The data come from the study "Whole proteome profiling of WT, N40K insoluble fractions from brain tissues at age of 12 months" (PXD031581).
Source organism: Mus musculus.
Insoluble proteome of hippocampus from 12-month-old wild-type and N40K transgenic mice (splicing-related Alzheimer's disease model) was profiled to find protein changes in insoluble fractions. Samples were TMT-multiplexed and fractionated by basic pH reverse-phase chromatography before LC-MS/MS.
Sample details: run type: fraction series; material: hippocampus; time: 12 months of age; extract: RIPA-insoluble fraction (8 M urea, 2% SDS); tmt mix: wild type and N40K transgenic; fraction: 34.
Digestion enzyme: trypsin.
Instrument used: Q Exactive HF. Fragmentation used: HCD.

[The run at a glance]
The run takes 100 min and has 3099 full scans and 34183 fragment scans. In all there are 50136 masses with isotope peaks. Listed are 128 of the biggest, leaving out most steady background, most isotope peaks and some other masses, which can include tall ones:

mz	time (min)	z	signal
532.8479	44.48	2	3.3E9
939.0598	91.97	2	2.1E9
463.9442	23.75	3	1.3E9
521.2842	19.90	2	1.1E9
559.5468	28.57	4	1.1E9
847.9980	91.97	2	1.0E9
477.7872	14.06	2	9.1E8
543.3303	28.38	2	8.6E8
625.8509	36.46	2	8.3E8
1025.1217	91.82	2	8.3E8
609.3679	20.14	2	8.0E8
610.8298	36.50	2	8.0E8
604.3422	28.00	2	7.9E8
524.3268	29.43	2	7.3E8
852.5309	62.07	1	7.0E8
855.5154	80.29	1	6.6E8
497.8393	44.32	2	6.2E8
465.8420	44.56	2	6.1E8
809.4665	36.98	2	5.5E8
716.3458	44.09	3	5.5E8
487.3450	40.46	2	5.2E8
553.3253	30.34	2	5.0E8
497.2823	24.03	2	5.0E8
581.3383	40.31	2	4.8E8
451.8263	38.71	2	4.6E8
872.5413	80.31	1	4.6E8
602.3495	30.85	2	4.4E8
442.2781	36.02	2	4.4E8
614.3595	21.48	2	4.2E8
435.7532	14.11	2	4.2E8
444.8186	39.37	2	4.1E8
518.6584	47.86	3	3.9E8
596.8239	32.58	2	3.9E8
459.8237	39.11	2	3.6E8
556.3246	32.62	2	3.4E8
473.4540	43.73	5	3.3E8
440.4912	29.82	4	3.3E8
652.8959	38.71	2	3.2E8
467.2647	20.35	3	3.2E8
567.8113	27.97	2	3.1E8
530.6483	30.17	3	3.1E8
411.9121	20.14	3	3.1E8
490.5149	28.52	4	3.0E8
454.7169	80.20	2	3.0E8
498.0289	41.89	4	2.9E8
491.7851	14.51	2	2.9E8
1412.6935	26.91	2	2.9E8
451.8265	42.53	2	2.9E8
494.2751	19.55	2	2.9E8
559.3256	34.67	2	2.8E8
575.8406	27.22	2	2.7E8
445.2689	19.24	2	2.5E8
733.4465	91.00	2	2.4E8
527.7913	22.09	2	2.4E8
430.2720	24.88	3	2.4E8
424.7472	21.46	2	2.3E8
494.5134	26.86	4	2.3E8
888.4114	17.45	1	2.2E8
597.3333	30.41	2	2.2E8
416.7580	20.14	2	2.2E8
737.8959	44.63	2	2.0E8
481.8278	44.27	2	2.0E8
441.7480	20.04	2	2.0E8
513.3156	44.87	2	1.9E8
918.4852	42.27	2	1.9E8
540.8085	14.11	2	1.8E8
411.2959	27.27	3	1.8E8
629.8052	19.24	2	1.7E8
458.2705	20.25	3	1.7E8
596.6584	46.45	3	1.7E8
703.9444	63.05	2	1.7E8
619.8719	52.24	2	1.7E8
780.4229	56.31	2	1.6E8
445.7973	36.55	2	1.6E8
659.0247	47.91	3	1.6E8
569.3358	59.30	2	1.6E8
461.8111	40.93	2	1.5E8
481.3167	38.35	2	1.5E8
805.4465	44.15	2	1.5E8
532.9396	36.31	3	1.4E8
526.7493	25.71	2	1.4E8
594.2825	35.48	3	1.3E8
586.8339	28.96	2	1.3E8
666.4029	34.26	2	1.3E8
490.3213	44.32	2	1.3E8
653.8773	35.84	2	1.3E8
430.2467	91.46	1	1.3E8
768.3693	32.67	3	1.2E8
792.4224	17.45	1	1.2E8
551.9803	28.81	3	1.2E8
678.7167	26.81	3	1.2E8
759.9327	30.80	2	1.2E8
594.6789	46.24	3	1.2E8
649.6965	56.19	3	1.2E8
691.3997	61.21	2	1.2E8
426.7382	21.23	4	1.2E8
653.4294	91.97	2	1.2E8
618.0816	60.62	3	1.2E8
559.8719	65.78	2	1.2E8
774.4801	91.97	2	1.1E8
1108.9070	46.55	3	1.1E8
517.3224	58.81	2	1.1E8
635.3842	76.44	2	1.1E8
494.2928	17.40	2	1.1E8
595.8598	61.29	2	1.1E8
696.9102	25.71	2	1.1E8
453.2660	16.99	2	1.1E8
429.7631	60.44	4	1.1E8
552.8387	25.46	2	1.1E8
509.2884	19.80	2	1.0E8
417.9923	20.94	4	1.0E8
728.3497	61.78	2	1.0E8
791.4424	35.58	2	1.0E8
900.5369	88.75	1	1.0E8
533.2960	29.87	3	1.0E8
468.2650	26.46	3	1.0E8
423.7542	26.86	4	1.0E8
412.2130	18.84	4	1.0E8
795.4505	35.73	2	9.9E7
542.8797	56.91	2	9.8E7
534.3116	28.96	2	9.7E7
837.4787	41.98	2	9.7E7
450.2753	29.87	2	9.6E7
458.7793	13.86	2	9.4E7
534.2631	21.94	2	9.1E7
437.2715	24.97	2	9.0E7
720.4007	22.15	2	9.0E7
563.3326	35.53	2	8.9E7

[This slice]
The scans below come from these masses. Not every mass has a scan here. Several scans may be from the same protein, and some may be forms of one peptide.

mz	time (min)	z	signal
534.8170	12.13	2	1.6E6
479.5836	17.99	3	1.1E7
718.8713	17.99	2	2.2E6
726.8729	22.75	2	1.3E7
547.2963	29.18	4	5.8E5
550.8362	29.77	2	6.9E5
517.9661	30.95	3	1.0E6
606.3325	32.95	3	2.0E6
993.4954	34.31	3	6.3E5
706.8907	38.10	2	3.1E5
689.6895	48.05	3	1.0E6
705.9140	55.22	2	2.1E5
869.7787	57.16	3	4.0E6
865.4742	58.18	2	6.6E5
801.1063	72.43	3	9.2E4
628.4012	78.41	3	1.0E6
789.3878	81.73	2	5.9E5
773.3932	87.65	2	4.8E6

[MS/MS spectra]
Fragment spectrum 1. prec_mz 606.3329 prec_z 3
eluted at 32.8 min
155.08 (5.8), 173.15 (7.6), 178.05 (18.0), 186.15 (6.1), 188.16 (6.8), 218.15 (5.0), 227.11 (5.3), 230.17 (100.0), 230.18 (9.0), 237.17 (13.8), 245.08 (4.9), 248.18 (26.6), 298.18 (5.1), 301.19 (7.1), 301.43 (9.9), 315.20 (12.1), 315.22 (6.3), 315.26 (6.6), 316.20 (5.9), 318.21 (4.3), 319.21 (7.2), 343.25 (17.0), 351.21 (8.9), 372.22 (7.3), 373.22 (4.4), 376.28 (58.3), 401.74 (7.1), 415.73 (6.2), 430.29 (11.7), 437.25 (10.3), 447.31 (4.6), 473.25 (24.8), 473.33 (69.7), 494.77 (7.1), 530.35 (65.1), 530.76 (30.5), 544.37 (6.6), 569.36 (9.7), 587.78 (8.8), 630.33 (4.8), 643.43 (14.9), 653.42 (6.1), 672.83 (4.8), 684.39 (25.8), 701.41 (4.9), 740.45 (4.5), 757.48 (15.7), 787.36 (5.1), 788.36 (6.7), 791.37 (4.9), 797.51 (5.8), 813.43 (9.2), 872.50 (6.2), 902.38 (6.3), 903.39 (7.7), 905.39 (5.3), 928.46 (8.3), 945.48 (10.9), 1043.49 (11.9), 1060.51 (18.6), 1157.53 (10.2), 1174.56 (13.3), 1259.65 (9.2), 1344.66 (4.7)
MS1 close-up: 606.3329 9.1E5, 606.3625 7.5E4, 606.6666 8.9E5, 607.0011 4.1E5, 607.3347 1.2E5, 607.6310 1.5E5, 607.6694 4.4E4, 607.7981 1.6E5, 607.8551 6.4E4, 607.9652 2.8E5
Shortlist:
- (+229.16)-LSRDEDDNLGPK(+229.16) | 0.99
From: Fibroblast growth factor receptor substrate 2 (Frs2, Q8C180)
Ions assigned: 155.08 internal-GP; 230.17 intact tag; 237.17 y2 2+; 245.08 internal-DE; 315.26 a1; 343.25 b1; 351.21 b4 2+; 376.28 y1; 415.73 b5 2+; 430.29 b2; 473.25 b6 2+; 473.33 y2; 530.35 y3; 530.76 b7 2+; 569.36 b3-NH3; 587.78 b8 2+; 643.43 y4; 672.83 b10 2+; 684.39 b4-NH3; 701.41 b4; 740.45 y5-NH3; 757.48 y5; 813.43 b5-NH3; 872.50 y6; 928.46 b6-NH3; 945.48 b6; 1043.49 b7-NH3; 1060.51 b7; 1157.53 b8-NH3; 1174.56 b8; 1344.66 b10

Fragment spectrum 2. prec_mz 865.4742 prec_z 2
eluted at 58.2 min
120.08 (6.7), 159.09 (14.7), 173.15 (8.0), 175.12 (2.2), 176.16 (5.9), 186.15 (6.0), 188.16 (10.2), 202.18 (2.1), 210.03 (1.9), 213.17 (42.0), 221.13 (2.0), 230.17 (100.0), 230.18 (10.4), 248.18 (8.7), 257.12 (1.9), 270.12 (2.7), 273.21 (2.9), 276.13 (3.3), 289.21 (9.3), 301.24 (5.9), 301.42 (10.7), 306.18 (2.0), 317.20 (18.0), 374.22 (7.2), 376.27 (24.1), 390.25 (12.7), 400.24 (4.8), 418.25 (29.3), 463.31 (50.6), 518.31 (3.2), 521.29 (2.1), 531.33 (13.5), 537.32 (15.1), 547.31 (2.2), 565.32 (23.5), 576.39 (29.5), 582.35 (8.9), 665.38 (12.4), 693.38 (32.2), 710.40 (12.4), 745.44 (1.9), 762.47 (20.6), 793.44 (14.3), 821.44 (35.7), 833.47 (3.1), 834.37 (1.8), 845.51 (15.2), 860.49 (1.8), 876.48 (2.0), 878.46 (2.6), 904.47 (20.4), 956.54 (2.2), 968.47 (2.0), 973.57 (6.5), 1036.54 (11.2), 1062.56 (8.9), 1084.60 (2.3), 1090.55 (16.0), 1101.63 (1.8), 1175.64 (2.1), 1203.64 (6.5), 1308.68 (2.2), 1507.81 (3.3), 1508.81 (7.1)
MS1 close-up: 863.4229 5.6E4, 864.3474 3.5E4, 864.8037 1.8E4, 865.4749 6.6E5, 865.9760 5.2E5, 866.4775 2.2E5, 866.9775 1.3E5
Shortlist:
- (+229.16)-STFQQM(+15.99)WISK(+229.16) | 0.99
From: Actin, cytoplasmic 1 (Actb, P60710) (or a close relative)
Ions assigned: 120.08 F immonium; 159.09 W immonium; 230.17 intact tag; 257.12 internal-QQ; 276.13 internal-FQ; 289.21 a1; 317.20 b1; 376.27 y1; 390.25 a2; 400.24 b2-H2O; 418.25 b2; 463.31 y2; 537.32 a3; 547.31 b3-H2O; 565.32 b3; 576.39 y3; 665.38 a4; 693.38 b4; 745.44 y4-NH3; 762.47 y4; 793.44 a5; 821.44 b5; 833.47 p-CH4SO 2+; 845.51 y5-CH4SO; 904.47 b6-CH4SO; 968.47 b6; 973.57 y6-CH4SO; 1090.55 b7-CH4SO; 1101.63 y7-CH4SO; 1203.64 b8-CH4SO

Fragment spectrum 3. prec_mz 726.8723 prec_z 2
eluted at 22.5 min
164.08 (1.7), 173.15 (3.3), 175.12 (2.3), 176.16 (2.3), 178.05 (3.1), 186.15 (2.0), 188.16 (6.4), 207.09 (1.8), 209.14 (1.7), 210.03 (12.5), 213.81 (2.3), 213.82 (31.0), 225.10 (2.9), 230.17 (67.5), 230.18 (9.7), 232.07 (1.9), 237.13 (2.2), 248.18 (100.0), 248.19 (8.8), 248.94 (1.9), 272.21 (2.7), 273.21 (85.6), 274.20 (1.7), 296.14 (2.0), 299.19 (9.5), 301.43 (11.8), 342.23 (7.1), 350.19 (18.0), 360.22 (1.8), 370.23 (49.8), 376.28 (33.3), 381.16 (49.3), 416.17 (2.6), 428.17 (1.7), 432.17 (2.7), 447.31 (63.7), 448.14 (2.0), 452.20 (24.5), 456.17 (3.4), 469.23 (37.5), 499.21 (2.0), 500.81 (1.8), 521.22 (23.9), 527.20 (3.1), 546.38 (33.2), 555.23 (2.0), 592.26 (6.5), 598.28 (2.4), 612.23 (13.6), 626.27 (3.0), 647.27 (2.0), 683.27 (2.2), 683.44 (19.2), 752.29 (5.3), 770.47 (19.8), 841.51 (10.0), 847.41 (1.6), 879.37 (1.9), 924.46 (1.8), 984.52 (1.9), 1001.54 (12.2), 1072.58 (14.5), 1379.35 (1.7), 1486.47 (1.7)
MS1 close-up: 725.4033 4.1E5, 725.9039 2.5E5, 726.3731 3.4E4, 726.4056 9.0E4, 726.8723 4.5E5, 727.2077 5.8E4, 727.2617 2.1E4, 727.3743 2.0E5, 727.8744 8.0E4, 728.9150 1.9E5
Shortlist:
- (+229.16)-C(+47.98)AC(+57.02)ASHVAK(+229.16) | 0.90
From: Drebrin (Dbn1, Q9QXS6)
Ions assigned: 230.17 intact tag; 296.14 internal-ASH; 376.28 y1; 381.16 b1; 447.31 y2; 452.20 b2; 456.17 internal-C(+57.02)ASH; 546.38 y3; 612.23 b3; 683.27 b4; 683.44 y4; 752.29 b5-H2O; 770.47 y5; 841.51 y6; 984.52 y7-NH3; 1001.54 y7; 1072.58 y8

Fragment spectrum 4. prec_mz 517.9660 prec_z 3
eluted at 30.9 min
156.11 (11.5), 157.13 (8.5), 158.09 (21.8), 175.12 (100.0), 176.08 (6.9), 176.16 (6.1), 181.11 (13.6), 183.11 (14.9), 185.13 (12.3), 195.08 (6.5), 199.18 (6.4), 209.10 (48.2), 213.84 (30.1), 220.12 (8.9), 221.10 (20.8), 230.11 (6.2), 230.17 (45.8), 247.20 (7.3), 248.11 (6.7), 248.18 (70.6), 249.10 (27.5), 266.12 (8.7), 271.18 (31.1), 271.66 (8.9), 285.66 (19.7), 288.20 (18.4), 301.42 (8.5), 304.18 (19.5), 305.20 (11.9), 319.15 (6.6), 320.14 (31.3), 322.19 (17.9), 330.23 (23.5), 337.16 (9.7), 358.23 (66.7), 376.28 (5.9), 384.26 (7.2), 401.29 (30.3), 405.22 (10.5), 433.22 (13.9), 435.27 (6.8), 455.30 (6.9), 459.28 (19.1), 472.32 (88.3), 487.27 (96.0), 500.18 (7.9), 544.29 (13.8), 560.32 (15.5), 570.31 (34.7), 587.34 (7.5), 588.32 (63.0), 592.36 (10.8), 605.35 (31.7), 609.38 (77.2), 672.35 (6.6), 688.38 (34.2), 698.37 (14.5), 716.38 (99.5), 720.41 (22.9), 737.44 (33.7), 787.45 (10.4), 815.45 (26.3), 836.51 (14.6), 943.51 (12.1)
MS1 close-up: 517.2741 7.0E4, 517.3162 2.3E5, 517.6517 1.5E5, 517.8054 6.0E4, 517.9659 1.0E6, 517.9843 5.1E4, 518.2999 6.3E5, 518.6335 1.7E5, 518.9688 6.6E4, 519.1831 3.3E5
Shortlist:
- (+229.16)-QETQVQHALLR | 0.99
From: Pericentrin (Pcnt, P48725)
Ions assigned: 157.13 internal-AL-CO; 158.09 y1-NH3; 175.12 y1; 181.11 internal-HA-CO; 185.13 internal-AL; 209.10 internal-HA; 230.11 internal-TQ; 230.17 intact tag; 266.12 internal-QH; 271.18 y2-NH3; 288.20 y2; 305.20 y5 2+; 322.19 internal-HAL; 330.23 a1; 337.16 internal-QHA; 358.23 b1; 384.26 y3-NH3; 401.29 y3; 435.27 internal-HALL; 455.30 y4-NH3; 459.28 a2; 472.32 y4; 487.27 b2; 560.32 a3; 570.31 b3-H2O; 588.32 b3; 592.36 y5-NH3; 609.38 y5; 688.38 a4; 698.37 b4-H2O; 716.38 b4; 720.41 y6-NH3; 737.44 y6; 787.45 a5; 815.45 b5; 836.51 y7; 943.51 b6

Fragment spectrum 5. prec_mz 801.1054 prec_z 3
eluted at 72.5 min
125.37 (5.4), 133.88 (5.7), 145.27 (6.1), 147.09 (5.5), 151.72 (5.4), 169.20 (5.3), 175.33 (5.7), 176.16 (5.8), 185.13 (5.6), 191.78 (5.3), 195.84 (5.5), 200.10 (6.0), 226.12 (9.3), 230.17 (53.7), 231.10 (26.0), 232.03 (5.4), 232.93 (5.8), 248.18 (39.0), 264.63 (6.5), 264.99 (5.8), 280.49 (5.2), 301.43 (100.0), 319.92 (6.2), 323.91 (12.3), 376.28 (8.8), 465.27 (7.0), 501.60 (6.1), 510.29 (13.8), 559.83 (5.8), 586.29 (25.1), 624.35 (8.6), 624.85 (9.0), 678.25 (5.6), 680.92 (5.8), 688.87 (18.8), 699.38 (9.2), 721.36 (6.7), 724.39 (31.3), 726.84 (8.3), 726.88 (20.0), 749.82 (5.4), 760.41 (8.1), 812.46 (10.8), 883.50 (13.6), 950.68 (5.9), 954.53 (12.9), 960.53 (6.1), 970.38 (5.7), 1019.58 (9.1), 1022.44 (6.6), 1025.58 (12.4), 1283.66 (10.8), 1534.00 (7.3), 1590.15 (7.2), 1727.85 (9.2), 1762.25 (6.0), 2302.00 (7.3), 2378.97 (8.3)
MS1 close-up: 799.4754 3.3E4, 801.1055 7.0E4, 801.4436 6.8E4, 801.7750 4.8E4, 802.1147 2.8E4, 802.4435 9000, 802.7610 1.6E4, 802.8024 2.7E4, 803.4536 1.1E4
Shortlist:
- (+229.16)-K(+229.16)SESEVEEAAAIIAQRPD | 0.99
From: Drebrin (Dbn1, Q9QXS6)
Ions assigned: 230.17 intact tag; 231.10 y2; 510.29 b5 2+; 559.83 b6 2+; 586.29 y5; 624.35 b7 2+; 624.85 b7 2+ 13C; 688.87 b8 2+; 699.38 y6; 724.39 b9 2+; 812.46 y7; 883.50 y8; 954.53 y9; 1019.58 b5; 1025.58 y10; 1283.66 y12; 1727.85 y16

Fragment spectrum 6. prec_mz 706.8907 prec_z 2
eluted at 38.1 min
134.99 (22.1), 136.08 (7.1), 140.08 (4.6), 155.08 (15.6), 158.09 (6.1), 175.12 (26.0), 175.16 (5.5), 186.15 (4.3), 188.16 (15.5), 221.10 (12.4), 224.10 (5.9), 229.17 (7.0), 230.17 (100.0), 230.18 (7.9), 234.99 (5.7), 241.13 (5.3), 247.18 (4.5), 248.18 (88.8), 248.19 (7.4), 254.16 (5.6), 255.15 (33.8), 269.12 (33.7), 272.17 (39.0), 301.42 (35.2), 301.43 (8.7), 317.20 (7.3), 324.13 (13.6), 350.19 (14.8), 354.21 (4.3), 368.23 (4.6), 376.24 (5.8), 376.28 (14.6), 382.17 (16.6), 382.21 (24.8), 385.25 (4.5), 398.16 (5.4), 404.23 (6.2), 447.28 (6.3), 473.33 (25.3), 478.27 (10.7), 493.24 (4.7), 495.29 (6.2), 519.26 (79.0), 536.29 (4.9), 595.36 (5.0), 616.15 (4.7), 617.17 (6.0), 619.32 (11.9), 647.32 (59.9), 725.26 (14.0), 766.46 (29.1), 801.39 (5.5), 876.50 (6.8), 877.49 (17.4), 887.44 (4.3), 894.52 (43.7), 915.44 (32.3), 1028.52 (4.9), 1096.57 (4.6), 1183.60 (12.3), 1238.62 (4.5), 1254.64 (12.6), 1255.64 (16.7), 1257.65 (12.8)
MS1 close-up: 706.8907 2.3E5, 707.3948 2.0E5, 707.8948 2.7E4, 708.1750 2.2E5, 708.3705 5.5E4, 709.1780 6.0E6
Shortlist:
- (+229.16)-SSDQPGNLLPR | 0.99
From: Serine/threonine-protein kinase Nek4 (Nek4, Q9Z1J2)
Ions assigned: 158.09 y1-NH3; 175.12 y1; 230.17 intact tag; 254.16 y2-H2O; 255.15 y2-NH3; 269.12 internal-PGN; 272.17 y2; 317.20 b1; 368.23 y3-NH3; 376.24 a2; 382.21 internal-PGNL; 385.25 y3; 404.23 b2; 495.29 internal-PGNLL; 519.26 b3; 595.36 y5-NH3; 619.32 a4; 647.32 b4; 766.46 y7; 801.39 b6; 877.49 y8-NH3; 887.44 a7; 894.52 y8; 915.44 b7; 1028.52 b8; 1096.57 y10

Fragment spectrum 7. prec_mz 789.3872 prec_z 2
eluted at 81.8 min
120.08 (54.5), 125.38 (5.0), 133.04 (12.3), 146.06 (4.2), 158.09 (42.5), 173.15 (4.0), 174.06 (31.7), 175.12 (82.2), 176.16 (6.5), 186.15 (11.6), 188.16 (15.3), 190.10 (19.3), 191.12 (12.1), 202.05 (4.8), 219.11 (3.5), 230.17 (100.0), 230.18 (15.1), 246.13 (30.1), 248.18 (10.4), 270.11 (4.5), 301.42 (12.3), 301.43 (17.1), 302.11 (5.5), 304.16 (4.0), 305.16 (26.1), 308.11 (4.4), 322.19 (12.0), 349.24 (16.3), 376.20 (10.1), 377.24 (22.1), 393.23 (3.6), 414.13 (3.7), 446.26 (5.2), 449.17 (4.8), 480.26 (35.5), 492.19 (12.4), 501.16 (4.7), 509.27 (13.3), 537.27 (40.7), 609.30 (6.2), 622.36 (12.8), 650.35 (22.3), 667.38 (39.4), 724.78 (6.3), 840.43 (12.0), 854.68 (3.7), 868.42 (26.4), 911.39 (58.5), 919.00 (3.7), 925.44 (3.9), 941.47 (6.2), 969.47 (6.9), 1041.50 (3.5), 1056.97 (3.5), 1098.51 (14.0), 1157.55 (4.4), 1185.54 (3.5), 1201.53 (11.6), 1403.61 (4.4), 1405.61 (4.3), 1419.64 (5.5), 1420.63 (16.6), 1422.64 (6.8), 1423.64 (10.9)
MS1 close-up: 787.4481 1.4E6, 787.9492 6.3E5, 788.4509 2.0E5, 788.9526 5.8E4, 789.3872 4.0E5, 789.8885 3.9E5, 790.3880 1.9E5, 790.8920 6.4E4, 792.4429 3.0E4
Shortlist:
- (+229.16)-FC(+57.02)IW(+31.99)TESAFR | 0.90
From: Large ribosomal subunit protein uL4 (Rpl4, Q9D8E6)
Ions assigned: 120.08 F immonium; 133.04 C(cam) immonium; 158.09 y1-NH3; 175.12 y1; 191.12 internal-AF-CO; 219.11 internal-AF; 230.17 intact tag; 305.16 y2-NH3; 322.19 y2; 349.24 a1; 376.20 y3-NH3; 377.24 b1; 393.23 y3; 449.17 internal-W(+31.99)TE; 480.26 y4; 492.19 internal-C(+57.02)IW(+31.99); 509.27 a2; 537.27 b2; 609.30 y5; 622.36 a3; 650.35 b3; 840.43 a4; 868.42 b4; 911.39 y7-NH3; 941.47 a5; 969.47 b5; 1041.50 y8; 1098.51 b6; 1157.55 a7; 1185.54 b7; 1201.53 y9

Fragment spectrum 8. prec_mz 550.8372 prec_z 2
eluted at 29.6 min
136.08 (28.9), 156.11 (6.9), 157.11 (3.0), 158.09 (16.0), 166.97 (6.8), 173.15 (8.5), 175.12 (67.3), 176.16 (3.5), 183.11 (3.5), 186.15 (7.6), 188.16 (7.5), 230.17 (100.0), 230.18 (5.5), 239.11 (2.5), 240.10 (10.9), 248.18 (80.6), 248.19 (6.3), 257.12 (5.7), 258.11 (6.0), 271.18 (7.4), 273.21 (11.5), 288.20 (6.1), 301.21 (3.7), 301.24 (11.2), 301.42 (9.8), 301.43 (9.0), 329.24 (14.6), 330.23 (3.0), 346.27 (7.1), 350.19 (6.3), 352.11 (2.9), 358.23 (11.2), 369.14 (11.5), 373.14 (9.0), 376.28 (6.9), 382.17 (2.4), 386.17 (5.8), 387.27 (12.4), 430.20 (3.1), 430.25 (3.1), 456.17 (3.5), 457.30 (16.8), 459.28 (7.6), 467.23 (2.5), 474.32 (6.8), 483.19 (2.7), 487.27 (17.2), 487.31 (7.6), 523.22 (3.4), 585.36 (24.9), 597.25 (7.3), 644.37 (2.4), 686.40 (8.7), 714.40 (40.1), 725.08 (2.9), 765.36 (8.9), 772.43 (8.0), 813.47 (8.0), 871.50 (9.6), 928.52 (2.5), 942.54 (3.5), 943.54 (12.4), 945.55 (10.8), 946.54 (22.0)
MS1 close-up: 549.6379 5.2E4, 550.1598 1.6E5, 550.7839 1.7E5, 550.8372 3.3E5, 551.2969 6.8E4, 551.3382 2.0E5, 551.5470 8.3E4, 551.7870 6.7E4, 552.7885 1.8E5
Shortlist:
- (+229.16)-VQQEVLR | 0.99
From: Pericentrin (Pcnt, P48725)
Ions assigned: 157.11 y1-H2O; 158.09 y1-NH3; 175.12 y1; 230.17 intact tag; 271.18 y2-NH3; 288.20 y2; 301.24 a1; 329.24 b1; 386.17 internal-QQE; 387.27 y3; 457.30 b2; 585.36 b3; 644.37 y5; 686.40 a4; 714.40 b4; 772.43 y6; 813.47 b5

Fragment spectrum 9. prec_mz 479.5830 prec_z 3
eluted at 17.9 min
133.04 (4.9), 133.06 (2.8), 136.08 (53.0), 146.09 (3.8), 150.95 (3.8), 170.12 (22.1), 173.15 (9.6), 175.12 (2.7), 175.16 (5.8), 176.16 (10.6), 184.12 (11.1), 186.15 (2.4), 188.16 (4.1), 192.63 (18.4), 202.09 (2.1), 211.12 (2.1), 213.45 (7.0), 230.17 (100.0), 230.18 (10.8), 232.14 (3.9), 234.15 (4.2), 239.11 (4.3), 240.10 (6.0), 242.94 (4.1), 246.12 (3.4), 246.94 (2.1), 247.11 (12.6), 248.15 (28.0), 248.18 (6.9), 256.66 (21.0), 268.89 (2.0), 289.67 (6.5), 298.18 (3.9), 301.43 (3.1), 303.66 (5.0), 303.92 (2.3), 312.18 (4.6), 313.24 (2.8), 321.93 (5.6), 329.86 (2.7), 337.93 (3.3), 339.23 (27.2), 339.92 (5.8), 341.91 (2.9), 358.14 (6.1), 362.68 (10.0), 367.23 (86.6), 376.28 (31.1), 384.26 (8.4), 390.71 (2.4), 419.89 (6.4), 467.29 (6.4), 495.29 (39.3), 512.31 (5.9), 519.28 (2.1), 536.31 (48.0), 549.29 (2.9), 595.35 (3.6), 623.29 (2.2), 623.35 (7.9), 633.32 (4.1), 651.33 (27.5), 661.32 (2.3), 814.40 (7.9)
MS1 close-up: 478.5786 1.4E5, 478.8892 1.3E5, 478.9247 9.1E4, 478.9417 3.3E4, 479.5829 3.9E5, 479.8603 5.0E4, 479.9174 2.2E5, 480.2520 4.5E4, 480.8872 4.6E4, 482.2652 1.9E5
Shortlist:
- (+229.16)-HQQYDC(+57.02)K(+229.16) | 0.99
From: Active breakpoint cluster region-related protein (Abr, Q5SSL4)
Ions assigned: 133.04 C(cam) immonium; 136.08 Y immonium; 184.12 b1 2+; 230.17 intact tag; 248.15 b2 2+; 303.66 b3-NH3 2+; 312.18 b3 2+; 339.23 a1; 367.23 b1; 376.28 y1; 467.29 a2; 495.29 b2; 519.28 y2-NH3; 536.31 y2; 595.35 a3; 623.35 b3; 633.32 y3-H2O; 651.33 y3; 814.40 y4

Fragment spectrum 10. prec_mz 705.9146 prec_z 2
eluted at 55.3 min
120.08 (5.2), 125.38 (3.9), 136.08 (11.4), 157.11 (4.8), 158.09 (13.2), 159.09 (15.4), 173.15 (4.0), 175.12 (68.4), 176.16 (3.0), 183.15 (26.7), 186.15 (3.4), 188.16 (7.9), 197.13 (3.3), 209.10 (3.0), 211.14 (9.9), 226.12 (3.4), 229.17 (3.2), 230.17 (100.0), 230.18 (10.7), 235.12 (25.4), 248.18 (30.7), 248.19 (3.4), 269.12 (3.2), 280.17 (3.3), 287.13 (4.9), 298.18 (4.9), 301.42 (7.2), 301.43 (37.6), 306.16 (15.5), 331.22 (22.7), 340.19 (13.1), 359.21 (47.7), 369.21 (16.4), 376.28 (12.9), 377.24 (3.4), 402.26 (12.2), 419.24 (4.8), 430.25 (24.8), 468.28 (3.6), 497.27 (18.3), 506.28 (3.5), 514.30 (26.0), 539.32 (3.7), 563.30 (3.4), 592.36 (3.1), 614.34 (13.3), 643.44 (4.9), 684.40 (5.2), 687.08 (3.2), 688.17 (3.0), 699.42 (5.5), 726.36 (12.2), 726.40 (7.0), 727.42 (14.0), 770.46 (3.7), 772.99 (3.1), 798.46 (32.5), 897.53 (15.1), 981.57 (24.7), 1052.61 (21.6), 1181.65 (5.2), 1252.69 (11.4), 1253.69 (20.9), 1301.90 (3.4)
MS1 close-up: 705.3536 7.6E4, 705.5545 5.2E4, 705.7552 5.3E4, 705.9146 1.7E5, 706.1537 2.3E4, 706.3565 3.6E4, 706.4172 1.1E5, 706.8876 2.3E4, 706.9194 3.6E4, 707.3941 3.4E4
Shortlist:
- (+229.16)-EAPSLAVPLER | 0.99
From: Ubiquitin carboxyl-terminal hydrolase 42 (Usp42, B2RQC2)
Ions assigned: 157.11 y1-H2O; 158.09 y1-NH3; 175.12 y1; 183.15 internal-PL-CO; 197.13 internal-VP; 211.14 internal-PL; 230.17 intact tag; 280.17 internal-PSL-H2O; 287.13 y2-NH3; 298.18 internal-PSL; 331.22 a1; 340.19 internal-PLE; 359.21 b1; 369.21 internal-APSL; 402.26 a2; 430.25 b2; 468.28 internal-PSLAV; 497.27 y4-NH3; 514.30 y4; 614.34 b4; 684.40 y6; 699.42 a5; 727.42 b5; 770.46 a6; 798.46 b6; 897.53 b7; 981.57 y9; 1052.61 y10

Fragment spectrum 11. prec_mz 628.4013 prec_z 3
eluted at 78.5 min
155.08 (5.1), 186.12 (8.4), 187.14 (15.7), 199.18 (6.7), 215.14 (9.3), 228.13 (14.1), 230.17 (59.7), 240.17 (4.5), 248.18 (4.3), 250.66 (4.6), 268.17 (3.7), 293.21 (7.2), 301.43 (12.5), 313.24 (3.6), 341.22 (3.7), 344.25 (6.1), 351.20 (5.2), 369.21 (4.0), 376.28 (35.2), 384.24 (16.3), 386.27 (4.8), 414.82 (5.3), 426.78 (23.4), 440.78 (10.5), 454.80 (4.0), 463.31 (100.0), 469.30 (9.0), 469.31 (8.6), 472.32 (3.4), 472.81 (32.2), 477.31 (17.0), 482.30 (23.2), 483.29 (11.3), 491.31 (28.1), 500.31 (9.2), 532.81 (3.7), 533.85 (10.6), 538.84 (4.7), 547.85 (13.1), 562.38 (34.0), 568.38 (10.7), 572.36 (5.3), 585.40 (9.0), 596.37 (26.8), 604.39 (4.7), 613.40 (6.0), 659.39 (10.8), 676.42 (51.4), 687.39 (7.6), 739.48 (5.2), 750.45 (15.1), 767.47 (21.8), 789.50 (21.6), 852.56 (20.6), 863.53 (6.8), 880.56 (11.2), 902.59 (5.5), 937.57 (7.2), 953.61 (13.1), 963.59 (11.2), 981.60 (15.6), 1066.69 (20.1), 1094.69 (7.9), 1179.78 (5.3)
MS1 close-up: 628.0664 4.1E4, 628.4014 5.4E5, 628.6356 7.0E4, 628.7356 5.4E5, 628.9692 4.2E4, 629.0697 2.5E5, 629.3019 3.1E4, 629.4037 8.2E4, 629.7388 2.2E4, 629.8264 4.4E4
Shortlist:
- (+229.16)-RNIPGITLLNVSK(+229.16) | 0.99
From: Large ribosomal subunit protein uL4 (Rpl4, Q9D8E6)
Ions assigned: 155.08 internal-PG; 187.14 internal-IT-CO; 215.14 internal-IT; 228.13 internal-NI; 230.17 intact tag; 250.66 b2 2+; 268.17 internal-IPG; 341.22 internal-LLN; 369.21 internal-PGIT; 376.28 y1; 384.24 b5 2+; 386.27 b1; 440.78 b6 2+; 463.31 y2; 472.32 a2; 482.30 b2-H2O; 483.29 b2-NH3; 491.31 b7 2+; 500.31 b2; 538.84 b8-H2O 2+; 547.85 b8 2+; 562.38 y3; 585.40 a3; 596.37 b3-NH3; 604.39 b9 2+; 613.40 b3; 659.39 y4-NH3; 676.42 y4; 739.48 a5; 750.45 b5-NH3; 767.47 b5; 789.50 y5; 852.56 a6; 863.53 b6-NH3; 880.56 b6; 902.59 y6; 953.61 a7; 963.59 b7-H2O; 981.60 b7; 1066.69 a8; 1094.69 b8

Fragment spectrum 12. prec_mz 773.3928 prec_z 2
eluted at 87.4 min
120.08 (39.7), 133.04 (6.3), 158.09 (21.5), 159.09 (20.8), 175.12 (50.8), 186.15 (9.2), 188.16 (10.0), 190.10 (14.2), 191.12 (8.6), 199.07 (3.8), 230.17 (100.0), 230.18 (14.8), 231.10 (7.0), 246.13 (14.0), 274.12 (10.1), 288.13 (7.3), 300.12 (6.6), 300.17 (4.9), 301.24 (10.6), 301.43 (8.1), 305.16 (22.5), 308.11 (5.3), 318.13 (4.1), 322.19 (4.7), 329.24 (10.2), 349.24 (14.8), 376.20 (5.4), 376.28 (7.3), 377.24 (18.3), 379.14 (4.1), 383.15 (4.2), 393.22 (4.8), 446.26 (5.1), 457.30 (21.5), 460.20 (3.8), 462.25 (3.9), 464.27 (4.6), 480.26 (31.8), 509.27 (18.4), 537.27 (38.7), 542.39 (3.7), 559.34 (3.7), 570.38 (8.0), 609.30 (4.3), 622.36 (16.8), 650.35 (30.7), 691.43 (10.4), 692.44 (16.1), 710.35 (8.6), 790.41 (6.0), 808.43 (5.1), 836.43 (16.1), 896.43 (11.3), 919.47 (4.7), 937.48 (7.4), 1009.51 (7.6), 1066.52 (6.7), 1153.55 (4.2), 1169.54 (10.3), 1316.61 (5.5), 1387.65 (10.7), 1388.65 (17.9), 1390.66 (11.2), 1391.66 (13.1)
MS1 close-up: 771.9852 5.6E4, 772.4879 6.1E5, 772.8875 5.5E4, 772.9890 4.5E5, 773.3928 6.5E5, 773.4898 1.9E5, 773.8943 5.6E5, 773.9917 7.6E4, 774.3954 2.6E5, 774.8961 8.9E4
Compared with scan 7, the neutral mass is about 31.99 Da lighter. The peaks in common include that scan's b1, b2, b3, y1, y2, y3, y4 and y5. Moved by the same mass: scan 7's b4 to 836.43, b5 to 937.48, b6 to 1066.52, b7 to 1153.55, y8 to 1009.51.
Shortlist:
- (+229.16)-FC(+57.02)IWTESAFR | 0.99
From: Large ribosomal subunit protein uL4 (Rpl4, Q9D8E6)
Ions assigned: 120.08 F immonium; 133.04 C(cam) immonium; 158.09 y1-NH3; 159.09 W immonium; 175.12 y1; 230.17 intact tag; 231.10 internal-TE; 246.13 internal-C(+57.02)I-CO; 274.12 internal-C(+57.02)I; 288.13 internal-WT; 300.12 internal-TES-H2O; 300.17 internal-IW; 305.16 y2-NH3; 318.13 internal-TES; 322.19 y2; 349.24 a1; 376.20 y3-NH3; 377.24 b1; 393.22 y3; 460.20 internal-C(+57.02)IW; 462.25 y4-H2O; 480.26 y4; 509.27 a2; 537.27 b2; 609.30 y5; 622.36 a3; 650.35 b3; 710.35 y6; 808.43 a4; 836.43 b4; 896.43 y7; 919.47 b5-H2O; 937.48 b5; 1009.51 y8; 1066.52 b6; 1153.55 b7; 1169.54 y9

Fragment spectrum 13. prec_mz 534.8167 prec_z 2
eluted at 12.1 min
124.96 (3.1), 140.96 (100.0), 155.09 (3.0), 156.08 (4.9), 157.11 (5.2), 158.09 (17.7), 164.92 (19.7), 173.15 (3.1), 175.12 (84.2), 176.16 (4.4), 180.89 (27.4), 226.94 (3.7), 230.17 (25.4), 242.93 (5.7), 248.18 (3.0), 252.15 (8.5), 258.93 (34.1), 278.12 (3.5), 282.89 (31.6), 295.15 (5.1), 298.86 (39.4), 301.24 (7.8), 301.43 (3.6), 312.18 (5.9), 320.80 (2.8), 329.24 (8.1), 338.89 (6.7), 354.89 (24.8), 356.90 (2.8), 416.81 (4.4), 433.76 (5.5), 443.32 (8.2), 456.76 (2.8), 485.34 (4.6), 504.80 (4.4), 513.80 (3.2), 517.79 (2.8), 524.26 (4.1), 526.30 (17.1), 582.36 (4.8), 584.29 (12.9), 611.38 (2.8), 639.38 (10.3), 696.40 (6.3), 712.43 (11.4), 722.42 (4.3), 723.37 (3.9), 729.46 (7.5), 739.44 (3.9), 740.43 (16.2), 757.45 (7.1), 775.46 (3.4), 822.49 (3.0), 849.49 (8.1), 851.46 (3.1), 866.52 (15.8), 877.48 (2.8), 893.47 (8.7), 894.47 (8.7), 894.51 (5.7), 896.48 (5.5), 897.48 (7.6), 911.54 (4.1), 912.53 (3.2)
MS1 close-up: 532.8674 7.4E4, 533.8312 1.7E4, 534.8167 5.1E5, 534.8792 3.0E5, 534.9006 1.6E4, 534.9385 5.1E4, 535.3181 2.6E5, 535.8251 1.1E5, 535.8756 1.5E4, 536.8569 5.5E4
Shortlist:
- (+229.16)-VRGGGTHR | 0.95
From: Large ribosomal subunit protein uL4 (Rpl4, Q9D8E6)
Ions assigned: 157.11 y1-H2O; 158.09 y1-NH3; 175.12 y1; 230.17 intact tag; 295.15 y2-NH3; 301.24 a1; 312.18 y2; 329.24 b1; 485.34 b2; 526.30 p-NH3 2+; 582.36 b4-NH3; 584.29 y6; 639.38 b5-NH3; 723.37 y7-NH3; 729.46 a6; 739.44 b6-H2O; 740.43 b6-NH3; 757.45 b6; 866.52 a7; 877.48 b7-NH3; 894.51 b7

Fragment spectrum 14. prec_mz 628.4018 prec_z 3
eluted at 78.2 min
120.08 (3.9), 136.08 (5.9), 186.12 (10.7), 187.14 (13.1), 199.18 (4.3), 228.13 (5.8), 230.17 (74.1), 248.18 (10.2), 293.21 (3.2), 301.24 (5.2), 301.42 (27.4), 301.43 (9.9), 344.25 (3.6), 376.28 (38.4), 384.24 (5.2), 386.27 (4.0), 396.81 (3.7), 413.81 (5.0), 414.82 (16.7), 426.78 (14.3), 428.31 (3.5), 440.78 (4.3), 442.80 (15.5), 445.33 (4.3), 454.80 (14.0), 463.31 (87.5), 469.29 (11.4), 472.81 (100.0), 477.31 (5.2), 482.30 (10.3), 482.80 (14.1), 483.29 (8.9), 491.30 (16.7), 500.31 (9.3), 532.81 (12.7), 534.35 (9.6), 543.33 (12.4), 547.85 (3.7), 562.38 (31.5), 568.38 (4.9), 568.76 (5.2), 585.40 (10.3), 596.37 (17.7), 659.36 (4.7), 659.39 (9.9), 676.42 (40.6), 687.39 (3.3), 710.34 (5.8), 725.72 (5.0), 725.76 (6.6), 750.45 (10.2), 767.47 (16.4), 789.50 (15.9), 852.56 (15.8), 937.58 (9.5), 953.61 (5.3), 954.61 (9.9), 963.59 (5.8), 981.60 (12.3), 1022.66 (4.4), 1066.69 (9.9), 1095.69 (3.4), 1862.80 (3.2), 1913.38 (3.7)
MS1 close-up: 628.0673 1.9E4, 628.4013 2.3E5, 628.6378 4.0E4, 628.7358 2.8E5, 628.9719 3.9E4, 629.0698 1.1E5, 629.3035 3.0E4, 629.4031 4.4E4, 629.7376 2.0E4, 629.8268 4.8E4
Same precursor as scan 11 and at about the same time. Shared peaks include that scan's b7, b7 2+, b8 2+, y1, y2, y3, y4 and y5.
Shortlist:
- (+229.16)-RNIPGITLLNVSK(+229.16) | 0.99
From: Large ribosomal subunit protein uL4 (Rpl4, Q9D8E6)
Ions assigned: 228.13 internal-NI; 230.17 intact tag; 376.28 y1; 384.24 b5 2+; 386.27 b1; 440.78 b6 2+; 463.31 y2; 482.30 b2-H2O; 483.29 b2-NH3; 491.30 b7 2+; 500.31 b2; 547.85 b8 2+; 562.38 y3; 585.40 a3; 596.37 b3-NH3; 659.39 y4-NH3; 676.42 y4; 750.45 b5-NH3; 767.47 b5; 789.50 y5; 953.61 a7; 963.59 b7-H2O; 981.60 b7

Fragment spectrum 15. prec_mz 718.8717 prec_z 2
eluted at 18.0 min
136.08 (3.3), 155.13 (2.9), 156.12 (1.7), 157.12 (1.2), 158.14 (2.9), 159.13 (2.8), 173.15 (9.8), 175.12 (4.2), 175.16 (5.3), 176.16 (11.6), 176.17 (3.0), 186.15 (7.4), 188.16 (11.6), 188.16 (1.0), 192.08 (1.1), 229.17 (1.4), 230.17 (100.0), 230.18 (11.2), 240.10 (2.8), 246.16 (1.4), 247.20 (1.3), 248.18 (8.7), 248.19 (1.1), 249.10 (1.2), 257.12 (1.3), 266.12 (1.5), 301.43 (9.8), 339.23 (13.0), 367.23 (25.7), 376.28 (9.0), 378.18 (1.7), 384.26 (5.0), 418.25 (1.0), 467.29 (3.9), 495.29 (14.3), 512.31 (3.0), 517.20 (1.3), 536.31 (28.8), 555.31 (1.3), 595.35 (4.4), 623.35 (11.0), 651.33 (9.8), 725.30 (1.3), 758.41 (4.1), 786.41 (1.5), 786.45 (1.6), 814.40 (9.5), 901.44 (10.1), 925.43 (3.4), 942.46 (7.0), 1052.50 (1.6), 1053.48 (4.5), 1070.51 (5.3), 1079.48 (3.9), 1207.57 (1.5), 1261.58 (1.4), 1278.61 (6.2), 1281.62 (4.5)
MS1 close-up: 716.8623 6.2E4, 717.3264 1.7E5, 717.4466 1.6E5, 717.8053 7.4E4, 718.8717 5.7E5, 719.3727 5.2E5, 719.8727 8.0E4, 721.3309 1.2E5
The same neutral mass as scan 9, at another charge and at about the same time. The peaks in common include that scan's b1, b2, b3, y1, y2, y3 and y4.
Shortlist:
- (+229.16)-HQQYDC(+57.02)K(+229.16) | 0.99
From: Active breakpoint cluster region-related protein (Abr, Q5SSL4)
Ions assigned: 136.08 Y immonium; 230.17 intact tag; 257.12 internal-QQ; 339.23 a1; 367.23 b1; 376.28 y1; 467.29 a2; 495.29 b2; 536.31 y2; 595.35 a3; 623.35 b3; 651.33 y3; 758.41 a4; 786.41 b4; 814.40 y4; 901.44 b5; 925.43 y5-NH3; 942.46 y5; 1052.50 y6-H2O; 1053.48 y6-NH3; 1070.51 y6

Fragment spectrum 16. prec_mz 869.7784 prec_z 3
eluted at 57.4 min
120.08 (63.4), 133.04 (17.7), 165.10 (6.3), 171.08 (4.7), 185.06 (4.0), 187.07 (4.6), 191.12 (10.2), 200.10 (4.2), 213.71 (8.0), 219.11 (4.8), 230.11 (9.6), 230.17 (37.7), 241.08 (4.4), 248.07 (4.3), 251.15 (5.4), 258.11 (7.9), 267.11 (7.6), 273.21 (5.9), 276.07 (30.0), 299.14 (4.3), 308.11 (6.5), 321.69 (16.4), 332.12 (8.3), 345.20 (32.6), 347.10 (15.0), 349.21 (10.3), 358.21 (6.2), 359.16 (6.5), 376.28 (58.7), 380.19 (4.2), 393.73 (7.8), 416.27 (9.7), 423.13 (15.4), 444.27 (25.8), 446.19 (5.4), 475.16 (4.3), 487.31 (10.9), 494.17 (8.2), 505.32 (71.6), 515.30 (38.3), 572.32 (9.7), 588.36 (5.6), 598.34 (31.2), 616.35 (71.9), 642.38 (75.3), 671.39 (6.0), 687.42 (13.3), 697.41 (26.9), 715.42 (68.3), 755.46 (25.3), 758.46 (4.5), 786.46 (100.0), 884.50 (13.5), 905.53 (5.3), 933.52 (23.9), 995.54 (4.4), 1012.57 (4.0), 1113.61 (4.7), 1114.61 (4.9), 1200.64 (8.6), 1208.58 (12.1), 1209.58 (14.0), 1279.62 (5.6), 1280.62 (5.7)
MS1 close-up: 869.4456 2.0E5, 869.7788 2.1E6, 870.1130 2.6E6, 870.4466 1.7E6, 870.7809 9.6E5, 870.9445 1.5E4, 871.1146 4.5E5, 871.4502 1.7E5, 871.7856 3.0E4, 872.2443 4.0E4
Shortlist:
- (+229.16)-DVATVAFC(+57.02)DAQSTQEIHEK(+229.16) | 0.99
From: C-terminal-binding protein 1 (Ctbp1, O88712)
Ions assigned: 120.08 F immonium; 133.04 C(cam) immonium; 187.07 internal-DA; 191.12 internal-AF-CO; 200.10 internal-AQ; 219.11 internal-AF; 230.11 internal-TQ; 230.17 intact tag; 248.07 internal-C(+57.02)D-CO; 251.15 internal-IH; 258.11 internal-QE; 267.11 internal-HE; 276.07 internal-C(+57.02)D; 308.11 internal-FC(+57.02); 321.69 y3 2+; 345.20 b1; 347.10 internal-C(+57.02)DA; 359.16 internal-TQE; 376.28 y1; 380.19 internal-EIH; 416.27 a2; 423.13 internal-FC(+57.02)D; 444.27 b2; 446.19 internal-STQE; 475.16 internal-C(+57.02)DAQ; 487.31 a3; 494.17 internal-AFC(+57.02)D; 505.32 y2; 515.30 b3; 588.36 a4; 598.34 b4-H2O; 616.35 b4; 642.38 y3; 687.42 a5; 697.41 b5-H2O; 715.42 b5; 755.46 y4; 758.46 a6; 786.46 b6; 884.50 y5; 905.53 a7; 933.52 b7; 995.54 y6-NH3; 1012.57 y6; 1113.61 y7; 1114.61 y7 13C; 1200.64 y8; 1208.58 b9; 1209.58 b9 13C; 1279.62 b10; 1280.62 b10 13C

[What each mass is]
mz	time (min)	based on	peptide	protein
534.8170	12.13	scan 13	(+229.16)-VRGGGTHR	Rpl4
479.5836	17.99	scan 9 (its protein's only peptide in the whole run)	(+229.16)-HQQYDC(+57.02)K(+229.16)	Abr (rests on one peptide)
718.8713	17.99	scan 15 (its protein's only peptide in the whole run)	(+229.16)-HQQYDC(+57.02)K(+229.16)	Abr (rests on one peptide)
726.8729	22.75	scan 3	(+229.16)-C(+47.98)AC(+57.02)ASHVAK(+229.16)	Dbn1
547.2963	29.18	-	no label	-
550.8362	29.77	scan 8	(+229.16)-VQQEVLR	Pcnt
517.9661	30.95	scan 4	(+229.16)-QETQVQHALLR	Pcnt
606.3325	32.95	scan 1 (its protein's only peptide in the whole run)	(+229.16)-LSRDEDDNLGPK(+229.16)	Frs2 (rests on one peptide)
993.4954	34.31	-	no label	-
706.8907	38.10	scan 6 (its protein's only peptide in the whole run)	(+229.16)-SSDQPGNLLPR	Nek4 (rests on one peptide)
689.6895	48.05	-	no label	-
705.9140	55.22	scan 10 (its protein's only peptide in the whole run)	(+229.16)-EAPSLAVPLER	Usp42 (rests on one peptide)
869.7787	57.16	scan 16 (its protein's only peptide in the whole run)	(+229.16)-DVATVAFC(+57.02)DAQSTQEIHEK(+229.16)	Ctbp1 (rests on one peptide)
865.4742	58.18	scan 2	(+229.16)-STFQQM(+15.99)WISK(+229.16)	Actb (or a close relative)
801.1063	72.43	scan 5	(+229.16)-K(+229.16)SESEVEEAAAIIAQRPD	Dbn1
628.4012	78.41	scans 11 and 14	(+229.16)-RNIPGITLLNVSK(+229.16)	Rpl4
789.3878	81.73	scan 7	(+229.16)-FC(+57.02)IW(+31.99)TESAFR	Rpl4
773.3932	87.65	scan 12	(+229.16)-FC(+57.02)IWTESAFR	Rpl4

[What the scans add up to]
- Scans 3 and 5: 2 peptides of Drebrin (Dbn1, Q9QXS6). These scans cover residues 96-104 and 271-288 of its 706 residues.
- Scans 4 and 8: 2 peptides of Pericentrin (Pcnt, P48725). These scans cover residues 2271-2277 and 2423-2433 of its 2898 residues.
- Scans 7, 11, 12, 13 and 14: 3 peptides of Large ribosomal subunit protein uL4 (Rpl4, Q9D8E6). These scans cover residues 79-86, 222-234 and 249-258 of its 419 residues.